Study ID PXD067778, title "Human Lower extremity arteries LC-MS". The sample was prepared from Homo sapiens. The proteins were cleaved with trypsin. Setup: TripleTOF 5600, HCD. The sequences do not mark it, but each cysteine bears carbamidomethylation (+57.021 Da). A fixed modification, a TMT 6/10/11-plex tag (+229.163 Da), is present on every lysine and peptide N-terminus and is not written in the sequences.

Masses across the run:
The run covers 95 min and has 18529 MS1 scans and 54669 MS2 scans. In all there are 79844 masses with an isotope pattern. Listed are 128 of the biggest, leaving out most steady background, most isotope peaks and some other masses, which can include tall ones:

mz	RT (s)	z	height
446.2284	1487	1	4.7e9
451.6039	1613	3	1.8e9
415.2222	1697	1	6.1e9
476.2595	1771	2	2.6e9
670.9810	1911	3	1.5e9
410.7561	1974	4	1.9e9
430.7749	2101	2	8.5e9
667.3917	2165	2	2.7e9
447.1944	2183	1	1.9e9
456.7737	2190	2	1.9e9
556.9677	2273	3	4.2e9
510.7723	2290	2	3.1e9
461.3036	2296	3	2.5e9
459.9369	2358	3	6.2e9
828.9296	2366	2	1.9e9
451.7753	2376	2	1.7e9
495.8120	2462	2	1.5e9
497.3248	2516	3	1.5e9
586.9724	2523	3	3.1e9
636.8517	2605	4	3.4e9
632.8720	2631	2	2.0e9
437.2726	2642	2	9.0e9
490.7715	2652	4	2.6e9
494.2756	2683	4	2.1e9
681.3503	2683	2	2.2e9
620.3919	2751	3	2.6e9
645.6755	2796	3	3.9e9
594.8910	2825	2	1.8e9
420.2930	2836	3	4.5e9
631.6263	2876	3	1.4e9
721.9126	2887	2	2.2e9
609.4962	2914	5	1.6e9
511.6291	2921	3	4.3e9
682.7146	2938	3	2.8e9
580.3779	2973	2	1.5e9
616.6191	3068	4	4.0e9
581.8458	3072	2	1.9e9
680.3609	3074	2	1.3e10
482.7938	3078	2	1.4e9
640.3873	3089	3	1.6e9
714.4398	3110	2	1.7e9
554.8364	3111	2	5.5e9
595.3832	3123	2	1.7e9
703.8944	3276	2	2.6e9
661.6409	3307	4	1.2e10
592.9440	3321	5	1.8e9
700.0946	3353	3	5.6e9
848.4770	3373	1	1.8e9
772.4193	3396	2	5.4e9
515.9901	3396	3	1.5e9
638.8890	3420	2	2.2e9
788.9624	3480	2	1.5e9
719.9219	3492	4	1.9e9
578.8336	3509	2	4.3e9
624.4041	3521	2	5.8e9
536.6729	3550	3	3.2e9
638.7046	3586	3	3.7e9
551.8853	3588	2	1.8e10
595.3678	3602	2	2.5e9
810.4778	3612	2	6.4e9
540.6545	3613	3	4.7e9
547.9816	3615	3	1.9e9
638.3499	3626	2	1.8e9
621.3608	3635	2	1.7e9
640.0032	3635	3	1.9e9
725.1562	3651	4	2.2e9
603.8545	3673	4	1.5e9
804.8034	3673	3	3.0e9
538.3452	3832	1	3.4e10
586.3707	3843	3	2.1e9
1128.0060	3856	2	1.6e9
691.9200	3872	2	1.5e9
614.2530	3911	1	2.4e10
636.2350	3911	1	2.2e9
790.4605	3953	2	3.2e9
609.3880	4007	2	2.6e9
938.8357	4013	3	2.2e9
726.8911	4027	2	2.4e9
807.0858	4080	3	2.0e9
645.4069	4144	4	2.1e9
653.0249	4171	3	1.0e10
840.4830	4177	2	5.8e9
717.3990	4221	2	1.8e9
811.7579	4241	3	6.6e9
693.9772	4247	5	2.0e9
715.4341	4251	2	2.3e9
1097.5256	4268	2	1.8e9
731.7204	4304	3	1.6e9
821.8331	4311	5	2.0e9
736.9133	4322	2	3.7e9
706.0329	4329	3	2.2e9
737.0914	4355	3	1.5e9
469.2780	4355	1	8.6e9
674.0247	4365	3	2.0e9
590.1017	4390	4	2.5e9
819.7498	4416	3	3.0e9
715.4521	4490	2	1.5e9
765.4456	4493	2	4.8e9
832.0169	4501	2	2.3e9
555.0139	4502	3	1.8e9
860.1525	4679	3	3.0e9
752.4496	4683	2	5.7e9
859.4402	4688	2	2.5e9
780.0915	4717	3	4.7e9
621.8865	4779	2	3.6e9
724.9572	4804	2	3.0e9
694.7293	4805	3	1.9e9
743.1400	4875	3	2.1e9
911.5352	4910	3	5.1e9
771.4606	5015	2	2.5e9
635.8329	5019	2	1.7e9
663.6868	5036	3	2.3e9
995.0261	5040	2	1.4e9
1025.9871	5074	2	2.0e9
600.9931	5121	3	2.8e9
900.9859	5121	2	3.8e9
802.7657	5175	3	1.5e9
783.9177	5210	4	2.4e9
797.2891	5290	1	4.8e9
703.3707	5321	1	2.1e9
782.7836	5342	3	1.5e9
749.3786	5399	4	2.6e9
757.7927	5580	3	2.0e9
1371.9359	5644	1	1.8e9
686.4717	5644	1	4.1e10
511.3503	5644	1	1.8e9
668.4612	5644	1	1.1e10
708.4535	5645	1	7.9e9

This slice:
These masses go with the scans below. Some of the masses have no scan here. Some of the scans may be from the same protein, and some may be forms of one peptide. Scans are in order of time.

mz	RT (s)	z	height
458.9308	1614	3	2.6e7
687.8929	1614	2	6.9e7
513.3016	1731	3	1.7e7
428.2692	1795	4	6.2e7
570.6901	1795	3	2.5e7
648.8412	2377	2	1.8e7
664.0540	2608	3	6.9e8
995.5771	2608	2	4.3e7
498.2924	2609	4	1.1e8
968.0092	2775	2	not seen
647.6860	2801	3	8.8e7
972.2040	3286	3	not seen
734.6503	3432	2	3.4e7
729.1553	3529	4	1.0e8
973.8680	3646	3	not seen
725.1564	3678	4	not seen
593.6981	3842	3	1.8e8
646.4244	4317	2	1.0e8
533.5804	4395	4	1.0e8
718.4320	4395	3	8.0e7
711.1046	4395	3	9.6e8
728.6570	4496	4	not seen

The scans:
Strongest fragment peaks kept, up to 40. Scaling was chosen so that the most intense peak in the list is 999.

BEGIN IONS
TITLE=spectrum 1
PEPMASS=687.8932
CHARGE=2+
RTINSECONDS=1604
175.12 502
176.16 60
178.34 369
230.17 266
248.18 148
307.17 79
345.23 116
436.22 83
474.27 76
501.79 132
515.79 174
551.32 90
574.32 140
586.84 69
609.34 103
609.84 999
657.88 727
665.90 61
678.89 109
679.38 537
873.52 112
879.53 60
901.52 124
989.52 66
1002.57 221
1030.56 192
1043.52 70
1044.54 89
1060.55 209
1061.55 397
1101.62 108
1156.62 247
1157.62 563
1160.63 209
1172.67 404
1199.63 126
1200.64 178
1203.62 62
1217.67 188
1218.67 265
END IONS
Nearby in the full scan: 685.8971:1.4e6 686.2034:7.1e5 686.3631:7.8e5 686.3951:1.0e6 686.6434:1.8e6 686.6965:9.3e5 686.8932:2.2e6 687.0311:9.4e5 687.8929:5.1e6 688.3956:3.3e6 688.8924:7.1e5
Peptide matches:
1) KYEEVAR and a sodium ion in place of a proton (+21.982 Da), position not fixed by the fragments | 0.90
Protein: Tropomyosin beta chain (TPM2, P07951) (or a close relative)
Ions assigned:
| m/z | ion |
|---|---|
| 175.12 | y1+ |
| 230.17 | whole tag |
| 345.23 | y3+ |
| 474.27 | y4+ |
| 515.79 | b4++ |
| 678.89 | precursor-H2O++ |
| 679.38 | precursor-NH3++ |
| 873.52 | a3+ |
| 901.52 | b3+ |
| 1002.57 | a4+ |
| 1030.56 | b4+ |

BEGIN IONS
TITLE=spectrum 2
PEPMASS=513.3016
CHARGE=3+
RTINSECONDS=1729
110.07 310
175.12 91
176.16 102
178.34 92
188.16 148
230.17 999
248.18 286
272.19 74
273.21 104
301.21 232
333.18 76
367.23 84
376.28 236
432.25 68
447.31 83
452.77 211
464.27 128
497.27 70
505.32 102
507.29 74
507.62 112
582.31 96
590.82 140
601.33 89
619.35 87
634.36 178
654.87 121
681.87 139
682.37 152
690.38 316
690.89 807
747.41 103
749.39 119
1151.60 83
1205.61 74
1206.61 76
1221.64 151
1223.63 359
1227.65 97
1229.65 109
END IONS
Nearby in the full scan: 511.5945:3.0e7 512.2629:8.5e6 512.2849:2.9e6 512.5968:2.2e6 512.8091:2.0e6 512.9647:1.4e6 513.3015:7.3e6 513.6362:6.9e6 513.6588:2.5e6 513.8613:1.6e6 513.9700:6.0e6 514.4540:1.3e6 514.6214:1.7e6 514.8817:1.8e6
Peptide matches:
1) AMKDEEK | 0.99
Protein: Tropomyosin beta chain (TPM2, P07951) (or a close relative)
Ions assigned:
| m/z | ion |
|---|---|
| 230.17 | whole tag |
| 273.21 | a1+ |
| 301.21 | b1+ |
| 376.28 | y1+ |
| 432.25 | b2+ |
| 452.77 | b4++ |
| 505.32 | y2+ |
| 619.35 | y6++ |
| 634.36 | y3+ |
| 749.39 | y4+ |

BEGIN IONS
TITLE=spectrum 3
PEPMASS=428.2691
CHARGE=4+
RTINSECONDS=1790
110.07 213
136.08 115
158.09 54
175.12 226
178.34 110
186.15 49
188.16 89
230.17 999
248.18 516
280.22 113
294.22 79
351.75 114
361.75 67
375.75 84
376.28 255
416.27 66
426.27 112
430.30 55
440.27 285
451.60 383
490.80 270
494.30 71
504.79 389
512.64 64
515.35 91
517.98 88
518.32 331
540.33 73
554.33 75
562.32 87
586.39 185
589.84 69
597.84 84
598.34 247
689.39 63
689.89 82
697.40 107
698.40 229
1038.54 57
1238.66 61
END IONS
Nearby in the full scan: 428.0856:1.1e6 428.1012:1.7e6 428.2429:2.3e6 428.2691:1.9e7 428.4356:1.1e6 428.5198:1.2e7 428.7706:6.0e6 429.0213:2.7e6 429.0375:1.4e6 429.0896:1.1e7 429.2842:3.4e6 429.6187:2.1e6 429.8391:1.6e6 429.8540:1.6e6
Peptide matches:
1) KYEEVARK | 0.99
Protein: Tropomyosin beta chain (TPM2, P07951) (or a close relative)
Ions assigned:
| m/z | ion |
|---|---|
| 136.08 | immonium Y |
| 230.17 | whole tag |
| 294.22 | b1++ |
| 351.75 | y4++ |
| 375.75 | b2++ |
| 376.28 | y1+ |
| 416.27 | y5++ |
| 440.27 | b3++ |
| 504.79 | b4++ |
| 515.35 | y2-NH3+ |
| 554.33 | b5++ |
| 562.32 | y7++ |
| 586.39 | y3-NH3+ |
| 589.84 | b6++ |

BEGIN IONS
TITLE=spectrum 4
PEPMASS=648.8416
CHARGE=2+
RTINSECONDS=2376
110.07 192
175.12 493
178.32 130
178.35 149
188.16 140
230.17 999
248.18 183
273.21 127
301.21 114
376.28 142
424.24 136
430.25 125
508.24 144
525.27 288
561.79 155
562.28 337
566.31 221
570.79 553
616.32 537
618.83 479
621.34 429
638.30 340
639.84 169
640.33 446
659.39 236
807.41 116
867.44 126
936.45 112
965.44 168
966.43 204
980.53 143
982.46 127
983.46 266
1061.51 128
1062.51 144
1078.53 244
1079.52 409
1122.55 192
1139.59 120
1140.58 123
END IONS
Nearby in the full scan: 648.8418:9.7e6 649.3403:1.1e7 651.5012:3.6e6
Peptide matches:
1) AEADVASLNR plus a sodium ion in place of a proton (+21.982 Da), site not determined | 0.40
Protein: Tropomyosin beta chain (TPM2, P07951) (or a close relative), if the peptide is right
Ions assigned:
| m/z | ion |
|---|---|
| 175.12 | y1+ |
| 230.17 | whole tag |
| 273.21 | a1+ |
| 301.21 | b1+ |
| 430.25 | b2+ |
| 638.30 | b4+ |
| 639.84 | precursor-H2O++ |
| 640.33 | precursor-NH3++ |
| 659.39 | y6+ |
| 867.44 | y8+ |

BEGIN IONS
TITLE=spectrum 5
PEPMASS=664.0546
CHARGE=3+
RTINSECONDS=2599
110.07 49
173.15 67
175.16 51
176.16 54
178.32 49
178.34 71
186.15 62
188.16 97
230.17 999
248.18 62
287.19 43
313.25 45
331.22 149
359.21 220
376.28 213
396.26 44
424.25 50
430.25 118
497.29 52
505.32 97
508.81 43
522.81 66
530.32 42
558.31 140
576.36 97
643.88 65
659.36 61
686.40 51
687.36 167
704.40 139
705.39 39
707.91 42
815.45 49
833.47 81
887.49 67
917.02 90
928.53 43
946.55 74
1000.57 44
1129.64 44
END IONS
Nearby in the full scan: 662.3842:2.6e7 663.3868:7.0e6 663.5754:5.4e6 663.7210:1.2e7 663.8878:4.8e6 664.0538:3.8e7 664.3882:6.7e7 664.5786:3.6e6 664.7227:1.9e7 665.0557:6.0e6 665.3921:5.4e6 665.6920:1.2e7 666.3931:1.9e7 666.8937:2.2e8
Peptide matches:
1) EAQEKLEQAEK | 0.99
Protein: Tropomyosin beta chain (TPM2, P07951)
Ions assigned:
| m/z | ion |
|---|---|
| 230.17 | whole tag |
| 331.22 | a1+ |
| 359.21 | b1+ |
| 376.28 | y1+ |
| 430.25 | b2+ |
| 505.32 | y2+ |
| 522.81 | b5++ |
| 530.32 | a3+ |
| 558.31 | b3+ |
| 576.36 | y3+ |
| 643.88 | b7++ |
| 686.40 | y4-H2O+ |
| 707.91 | b8++ |
| 815.45 | y5-H2O+ |
| 833.47 | y5+ |
| 928.53 | y6-H2O+ |
| 946.55 | y6+ |

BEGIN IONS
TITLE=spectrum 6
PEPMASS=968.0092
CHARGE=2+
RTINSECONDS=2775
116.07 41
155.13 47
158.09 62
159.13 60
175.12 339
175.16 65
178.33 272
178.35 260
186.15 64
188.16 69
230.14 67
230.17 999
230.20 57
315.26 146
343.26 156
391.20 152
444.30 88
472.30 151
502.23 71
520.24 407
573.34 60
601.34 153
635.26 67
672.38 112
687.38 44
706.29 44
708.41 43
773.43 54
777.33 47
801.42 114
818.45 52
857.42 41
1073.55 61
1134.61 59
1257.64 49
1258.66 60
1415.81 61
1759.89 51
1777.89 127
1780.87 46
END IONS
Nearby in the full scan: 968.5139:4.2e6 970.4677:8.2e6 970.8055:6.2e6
Peptide matches:
1) LEEAEKAADESER | 0.99
Protein: Tropomyosin beta chain (TPM2, P07951) (or a close relative)
Ions assigned:
| m/z | ion |
|---|---|
| 158.09 | y1-NH3+ |
| 175.12 | y1+ |
| 230.17 | whole tag |
| 315.26 | a1+ |
| 343.26 | b1+ |
| 391.20 | y3+ |
| 444.30 | a2+ |
| 472.30 | b2+ |
| 502.23 | y4-H2O+ |
| 520.24 | y4+ |
| 573.34 | a3+ |
| 601.34 | b3+ |
| 635.26 | y5+ |
| 672.38 | b4+ |
| 706.29 | y6+ |
| 708.41 | b9++ |
| 777.33 | y7+ |
| 801.42 | b5+ |
| 1134.61 | y8+ |
| 1415.81 | b9+ |

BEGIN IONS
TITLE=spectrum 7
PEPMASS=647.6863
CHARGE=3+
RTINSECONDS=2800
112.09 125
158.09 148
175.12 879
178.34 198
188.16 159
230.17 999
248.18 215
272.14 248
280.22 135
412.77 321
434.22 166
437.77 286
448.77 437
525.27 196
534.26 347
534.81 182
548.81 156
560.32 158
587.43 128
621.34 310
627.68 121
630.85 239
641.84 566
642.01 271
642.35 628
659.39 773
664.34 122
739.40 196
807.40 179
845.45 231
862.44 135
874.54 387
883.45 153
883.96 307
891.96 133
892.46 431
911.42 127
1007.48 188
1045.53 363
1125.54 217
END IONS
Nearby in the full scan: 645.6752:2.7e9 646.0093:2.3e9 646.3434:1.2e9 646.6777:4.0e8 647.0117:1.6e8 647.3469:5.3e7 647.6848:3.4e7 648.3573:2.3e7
Peptide matches:
1) KATDAEADVASLNR plus a sodium ion in place of a proton (+21.982 Da), site not determined | 0.40
Protein: Tropomyosin beta chain (TPM2, P07951) (or a close relative), if the peptide is right
Ions assigned:
| m/z | ion |
|---|---|
| 112.09 | immonium R-NH3 |
| 158.09 | y1-NH3+ |
| 175.12 | y1+ |
| 230.17 | whole tag |
| 272.14 | y2-NH3+ |
| 448.77 | b4++ |
| 548.81 | b6++ |
| 560.32 | y5+ |
| 587.43 | b1+ |
| 641.84 | b8++ |
| 642.01 | precursor-NH3+++ |
| 642.35 | b8++ M+1 |
| 659.39 | y6+ |
| 845.45 | y8+ |
| 1045.53 | y10+ |

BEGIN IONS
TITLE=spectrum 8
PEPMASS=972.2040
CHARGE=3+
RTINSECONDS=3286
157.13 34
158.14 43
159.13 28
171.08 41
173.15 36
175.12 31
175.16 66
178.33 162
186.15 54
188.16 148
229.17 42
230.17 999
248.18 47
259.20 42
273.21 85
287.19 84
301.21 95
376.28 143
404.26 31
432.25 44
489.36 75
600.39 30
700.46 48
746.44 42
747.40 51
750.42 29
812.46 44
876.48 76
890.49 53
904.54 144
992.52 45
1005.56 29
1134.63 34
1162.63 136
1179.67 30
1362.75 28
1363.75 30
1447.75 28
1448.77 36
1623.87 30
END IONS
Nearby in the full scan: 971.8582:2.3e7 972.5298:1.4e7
Peptide matches:
1) AMKDEEKMELQEM(ox)QLK picked at isotope +1 | 0.40
2) AMKDEEKMEIQEM(ox)QLK picked at isotope +1 | 0.40
3) AMKDEEKM(ox)ELQEMQLK picked at isotope +1 | 0.10
Protein: Tropomyosin beta chain (TPM2, P07951) (or a close relative)
Ions assigned, taking the likeliest candidate:
| m/z | ion |
|---|---|
| 230.17 | whole tag |
| 273.21 | a1+ |
| 301.21 | b1+ |
| 376.28 | y1+ |
| 404.26 | a2+ |
| 432.25 | b2+ |
| 489.36 | y2+ |
| 600.39 | y3-NH3+ |
| 700.46 | y4-CH4SO+ |
| 890.49 | b9++ |
| 904.54 | b4+ |
| 1134.63 | a6+ |
| 1162.63 | b6+ |

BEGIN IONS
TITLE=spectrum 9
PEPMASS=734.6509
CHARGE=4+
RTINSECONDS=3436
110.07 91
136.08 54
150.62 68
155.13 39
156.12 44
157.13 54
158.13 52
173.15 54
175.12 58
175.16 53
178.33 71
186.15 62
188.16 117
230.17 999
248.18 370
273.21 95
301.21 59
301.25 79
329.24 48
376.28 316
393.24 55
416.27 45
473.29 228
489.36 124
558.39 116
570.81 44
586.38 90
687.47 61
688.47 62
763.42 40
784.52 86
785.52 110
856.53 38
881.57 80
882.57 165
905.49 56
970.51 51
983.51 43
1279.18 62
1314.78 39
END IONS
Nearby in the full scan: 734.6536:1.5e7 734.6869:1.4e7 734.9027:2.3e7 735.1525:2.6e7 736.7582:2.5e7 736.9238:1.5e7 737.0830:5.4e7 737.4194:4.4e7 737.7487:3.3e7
Peptide matches:
1) AMKDEEKMELQEM(ox)QLK and a sodium ion in place of a proton (+21.982 Da), position not fixed by the fragments | 0.10
2) AM(ox)KDEEKMELQEMQLK with a sodium ion in place of a proton (+21.982 Da); the site is not settled | 0.10
3) AM(ox)KDEEKMEIQEMQLK with a sodium ion in place of a proton (+21.982 Da); the site is not settled | 0.10
4) AMKDEEKM(ox)ELQEMQLK with a sodium ion in place of a proton (+21.982 Da); the site is not settled | 0.10
Protein: Tropomyosin beta chain (TPM2, P07951) (or a close relative), if the peptide is right
Ions assigned, taking the likeliest candidate:
| m/z | ion |
|---|---|
| 230.17 | whole tag |
| 273.21 | a1+ |
| 301.21 | b1+ |
| 376.28 | y1+ |
| 489.36 | y2+ |

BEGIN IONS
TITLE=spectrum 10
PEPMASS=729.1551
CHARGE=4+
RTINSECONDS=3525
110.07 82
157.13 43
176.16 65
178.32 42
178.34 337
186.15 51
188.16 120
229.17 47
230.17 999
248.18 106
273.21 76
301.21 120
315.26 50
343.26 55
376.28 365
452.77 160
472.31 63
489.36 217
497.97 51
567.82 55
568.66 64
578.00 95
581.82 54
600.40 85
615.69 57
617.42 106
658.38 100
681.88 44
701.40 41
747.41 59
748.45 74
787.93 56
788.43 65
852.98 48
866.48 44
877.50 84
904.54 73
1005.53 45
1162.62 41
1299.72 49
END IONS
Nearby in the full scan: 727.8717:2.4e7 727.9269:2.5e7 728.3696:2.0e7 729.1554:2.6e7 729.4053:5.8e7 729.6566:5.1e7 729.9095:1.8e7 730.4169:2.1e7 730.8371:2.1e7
Peptide matches:
1) AMKDEEKM(ox)ELQEMQLK | 0.50
2) AMKDEEKM(ox)EIQEMQLK | 0.50
Protein: Tropomyosin beta chain (TPM2, P07951) (or a close relative)
Ions assigned, taking the likeliest candidate:
| m/z | ion |
|---|---|
| 230.17 | whole tag |
| 273.21 | a1+ |
| 301.21 | b1+ |
| 376.28 | y1+ |
| 452.77 | b4++ |
| 489.36 | y2+ |
| 581.82 | b6++ |
| 600.40 | y3-NH3+ |
| 617.42 | y3+ |
| 748.45 | y4+ |
| 877.50 | y5+ |
| 904.54 | b4+ |
| 1005.53 | y12++ |
| 1162.62 | b6+ |

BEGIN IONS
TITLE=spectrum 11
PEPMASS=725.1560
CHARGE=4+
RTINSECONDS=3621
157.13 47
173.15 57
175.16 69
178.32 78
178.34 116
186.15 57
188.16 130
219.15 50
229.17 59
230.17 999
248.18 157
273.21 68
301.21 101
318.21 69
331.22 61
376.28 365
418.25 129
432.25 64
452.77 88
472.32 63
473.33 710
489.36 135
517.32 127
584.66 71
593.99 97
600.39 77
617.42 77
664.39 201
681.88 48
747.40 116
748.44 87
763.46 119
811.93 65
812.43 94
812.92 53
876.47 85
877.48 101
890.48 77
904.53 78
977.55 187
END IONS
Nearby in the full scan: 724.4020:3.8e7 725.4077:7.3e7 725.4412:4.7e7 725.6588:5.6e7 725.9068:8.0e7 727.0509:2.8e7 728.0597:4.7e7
Peptide matches:
1) AMKDEEKMELQEMQLK | 0.45
2) AMKDEEKMEIQEMQLK | 0.45
Protein: Tropomyosin beta chain (TPM2, P07951) (or a close relative)
Ions assigned, taking the likeliest candidate:
| m/z | ion |
|---|---|
| 230.17 | whole tag |
| 273.21 | a1+ |
| 301.21 | b1+ |
| 376.28 | y1+ |
| 432.25 | b2+ |
| 452.77 | b4++ |
| 489.36 | y2+ |
| 593.99 | b9+++ |
| 600.39 | y3-NH3+ |
| 617.42 | y3+ |
| 890.48 | b9++ |
| 904.53 | b4+ |
Probably co-isolated: TSVFVVDPK (2+, m/z 725.44): b2+ 418.25, y2+ 473.33, b3+ 517.32, b4+ 664.39, b5+ 763.46, b7+ 977.55

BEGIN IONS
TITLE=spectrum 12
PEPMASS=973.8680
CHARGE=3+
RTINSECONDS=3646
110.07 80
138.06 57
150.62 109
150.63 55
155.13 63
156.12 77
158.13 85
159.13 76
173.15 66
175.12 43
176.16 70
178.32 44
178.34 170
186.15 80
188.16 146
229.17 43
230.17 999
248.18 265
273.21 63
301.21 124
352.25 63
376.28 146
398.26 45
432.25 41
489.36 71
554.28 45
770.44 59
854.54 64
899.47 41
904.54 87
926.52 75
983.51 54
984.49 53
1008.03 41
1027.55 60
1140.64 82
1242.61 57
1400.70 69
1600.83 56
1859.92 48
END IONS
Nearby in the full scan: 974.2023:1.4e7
Peptide matches:
1) AMKDEEKMELQEMQLK with a sodium ion in place of a proton (+21.982 Da); the site is not settled | 0.45
2) AMKDEEKMEIQEMQLK + a sodium ion in place of a proton (+21.982 Da) (site open) | 0.45
Protein: Tropomyosin beta chain (TPM2, P07951) (or a close relative)
Ions assigned, taking the likeliest candidate:
| m/z | ion |
|---|---|
| 230.17 | whole tag |
| 273.21 | a1+ |
| 301.21 | b1+ |
| 376.28 | y1+ |
| 432.25 | b2+ |
| 489.36 | y2+ |
| 899.47 | y5+ |
| 904.54 | b4+ |
| 1027.55 | y6+ |
| 1140.64 | y7+ |
| 1400.70 | y9+ |

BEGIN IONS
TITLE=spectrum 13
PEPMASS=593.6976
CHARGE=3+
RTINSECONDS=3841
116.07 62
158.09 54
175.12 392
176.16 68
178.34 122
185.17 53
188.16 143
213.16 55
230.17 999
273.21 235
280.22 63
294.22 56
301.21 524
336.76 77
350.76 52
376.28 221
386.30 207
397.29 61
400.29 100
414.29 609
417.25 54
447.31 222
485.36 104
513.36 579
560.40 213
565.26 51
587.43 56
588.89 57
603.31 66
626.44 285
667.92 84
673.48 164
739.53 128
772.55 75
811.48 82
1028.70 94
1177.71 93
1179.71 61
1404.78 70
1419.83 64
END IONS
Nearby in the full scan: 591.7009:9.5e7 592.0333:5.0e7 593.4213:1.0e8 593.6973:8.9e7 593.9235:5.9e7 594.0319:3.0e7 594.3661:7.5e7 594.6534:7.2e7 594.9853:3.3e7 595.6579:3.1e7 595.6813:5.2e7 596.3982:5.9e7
Peptide matches:
1) KLVILEGELER + a sodium ion in place of a proton (+21.982 Da) (site open) | 0.40
Protein: Tropomyosin beta chain (TPM2, P07951) (or a close relative), if the peptide is right
Ions assigned:
| m/z | ion |
|---|---|
| 158.09 | y1-NH3+ |
| 175.12 | y1+ |
| 230.17 | whole tag |
| 294.22 | b1++ |
| 350.76 | b2++ |
| 400.29 | b3++ |
| 417.25 | y3+ |
| 587.43 | b1+ |
| 588.89 | b6++ |
| 603.31 | y5+ |

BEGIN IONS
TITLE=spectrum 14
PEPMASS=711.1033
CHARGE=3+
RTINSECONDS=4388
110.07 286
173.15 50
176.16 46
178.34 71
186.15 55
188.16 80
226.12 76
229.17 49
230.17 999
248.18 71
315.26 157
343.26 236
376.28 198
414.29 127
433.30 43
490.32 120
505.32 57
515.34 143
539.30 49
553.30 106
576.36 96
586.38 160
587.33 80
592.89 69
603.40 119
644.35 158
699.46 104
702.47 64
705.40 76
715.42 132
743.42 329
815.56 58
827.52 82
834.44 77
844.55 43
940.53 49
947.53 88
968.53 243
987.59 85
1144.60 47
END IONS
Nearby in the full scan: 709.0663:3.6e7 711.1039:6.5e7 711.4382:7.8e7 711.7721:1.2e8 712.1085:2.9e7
Peptide matches:
1) LATALQKLEEAEK | 0.99
Protein: Tropomyosin beta chain (TPM2, P07951) (or a close relative)
Ions assigned:
| m/z | ion |
|---|---|
| 230.17 | whole tag |
| 315.26 | a1+ |
| 343.26 | b1+ |
| 376.28 | y1+ |
| 414.29 | b2+ |
| 505.32 | y2+ |
| 515.34 | b3+ |
| 576.36 | y3+ |
| 586.38 | b4+ |
| 592.89 | b7++ |
| 699.46 | b5+ |
| 705.40 | y4+ |
| 827.52 | b6+ |
| 834.44 | y5+ |
| 947.53 | y6+ |

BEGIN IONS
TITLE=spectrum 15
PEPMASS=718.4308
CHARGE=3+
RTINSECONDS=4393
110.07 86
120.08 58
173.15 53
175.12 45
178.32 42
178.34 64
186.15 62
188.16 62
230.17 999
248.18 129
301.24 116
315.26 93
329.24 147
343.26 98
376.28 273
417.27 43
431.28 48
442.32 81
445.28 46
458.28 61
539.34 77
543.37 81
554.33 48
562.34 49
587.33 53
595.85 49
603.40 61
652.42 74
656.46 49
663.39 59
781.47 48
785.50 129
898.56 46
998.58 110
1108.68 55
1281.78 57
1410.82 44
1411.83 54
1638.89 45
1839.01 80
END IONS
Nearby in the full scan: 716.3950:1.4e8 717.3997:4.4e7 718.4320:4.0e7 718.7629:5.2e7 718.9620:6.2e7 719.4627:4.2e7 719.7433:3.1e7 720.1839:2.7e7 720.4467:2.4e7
Peptide matches:
1) LATALQKLEEAEK and a sodium ion in place of a proton (+21.982 Da), position not fixed by the fragments | 0.30
2) IADAIENKTTVYK | 0.10
Protein: Tropomyosin beta chain (TPM2, P07951) (or a close relative), if the peptide is right
Ions assigned, taking the likeliest candidate:
| m/z | ion |
|---|---|
| 230.17 | whole tag |
| 315.26 | a1+ |
| 343.26 | b1+ |
| 376.28 | y1+ |

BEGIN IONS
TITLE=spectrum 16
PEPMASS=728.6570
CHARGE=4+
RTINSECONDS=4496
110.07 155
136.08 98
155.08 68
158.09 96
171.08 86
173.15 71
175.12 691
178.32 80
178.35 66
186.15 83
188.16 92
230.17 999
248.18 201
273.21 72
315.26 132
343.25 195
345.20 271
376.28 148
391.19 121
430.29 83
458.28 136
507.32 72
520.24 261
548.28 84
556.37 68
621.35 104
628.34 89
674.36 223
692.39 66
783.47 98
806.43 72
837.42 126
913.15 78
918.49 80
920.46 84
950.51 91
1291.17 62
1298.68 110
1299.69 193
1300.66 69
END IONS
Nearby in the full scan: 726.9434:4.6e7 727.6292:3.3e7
Peptide matches:
1) LATALQKLEEAEKAADESER, carrying a sodium ion in place of a proton (+21.982 Da) at an undetermined site | 0.40
Protein: Tropomyosin beta chain (TPM2, P07951) (or a close relative), if the peptide is right
Ions assigned:
| m/z | ion |
|---|---|
| 158.09 | y1-NH3+ |
| 175.12 | y1+ |
| 230.17 | whole tag |
| 315.26 | a1+ |
| 343.25 | b1+ |
| 391.19 | y3+ |
| 520.24 | y4+ |

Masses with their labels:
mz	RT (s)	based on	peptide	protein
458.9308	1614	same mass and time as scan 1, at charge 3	KYEEVAR, carrying a sodium ion in place of a proton (+21.982 Da) at an undetermined site	TPM2 (or a close relative)
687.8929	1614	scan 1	KYEEVAR with a sodium ion in place of a proton (+21.982 Da); the site is not settled	TPM2 (or a close relative)
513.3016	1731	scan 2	AMKDEEK	TPM2 (or a close relative)
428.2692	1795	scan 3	KYEEVARK	TPM2 (or a close relative)
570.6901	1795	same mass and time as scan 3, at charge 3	KYEEVARK	TPM2 (or a close relative)
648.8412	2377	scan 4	AEADVASLNR + a sodium ion in place of a proton (+21.982 Da) (site open) (only a guess)	TPM2 (or a close relative), if the peptide is right
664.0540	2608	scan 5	EAQEKLEQAEK	TPM2
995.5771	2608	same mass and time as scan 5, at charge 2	EAQEKLEQAEK	TPM2
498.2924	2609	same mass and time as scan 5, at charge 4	EAQEKLEQAEK	TPM2
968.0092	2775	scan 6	LEEAEKAADESER	TPM2 (or a close relative)
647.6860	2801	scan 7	KATDAEADVASLNR plus a sodium ion in place of a proton (+21.982 Da), site not determined (only a guess)	TPM2 (or a close relative), if the peptide is right
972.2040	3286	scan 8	AMKDEEKMELQEM(ox)QLK picked at isotope +1 (site uncertain)	TPM2 (or a close relative)
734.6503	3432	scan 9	AMKDEEKMELQEM(ox)QLK with a sodium ion in place of a proton (+21.982 Da); the site is not settled (only a guess)	TPM2 (or a close relative), if the peptide is right
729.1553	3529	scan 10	AMKDEEKM(ox)ELQEMQLK (I or L uncertain)	TPM2 (or a close relative)
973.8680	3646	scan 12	AMKDEEKMELQEMQLK with a sodium ion in place of a proton (+21.982 Da) (unlocalised) (I or L uncertain)	TPM2 (or a close relative)
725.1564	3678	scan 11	AMKDEEKMELQEMQLK (I or L uncertain)	TPM2 (or a close relative)
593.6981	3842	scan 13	KLVILEGELER and a sodium ion in place of a proton (+21.982 Da), position not fixed by the fragments (only a guess)	TPM2 (or a close relative), if the peptide is right
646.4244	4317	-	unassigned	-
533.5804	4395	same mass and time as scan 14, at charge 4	LATALQKLEEAEK	TPM2 (or a close relative)
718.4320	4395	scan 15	LATALQKLEEAEK with a sodium ion in place of a proton (+21.982 Da) (unlocalised) (only a guess)	TPM2 (or a close relative), if the peptide is right
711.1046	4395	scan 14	LATALQKLEEAEK	TPM2 (or a close relative)
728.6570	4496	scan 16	LATALQKLEEAEKAADESER + a sodium ion in place of a proton (+21.982 Da) (site open) (only a guess)	TPM2 (or a close relative), if the peptide is right

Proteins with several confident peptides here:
- Scans 1, 2, 3, 5, 6, 8, 10, 11, 12 and 14: 7 peptides of Tropomyosin beta chain (TPM2, P07951). These scans cover residues 66-76, 106-125, 134-149 and 161-168 of its 284 residues. 6 of the peptides could also come from a close relative. Scans 4, 7, 9, 13, 15 and 16 may belong here too.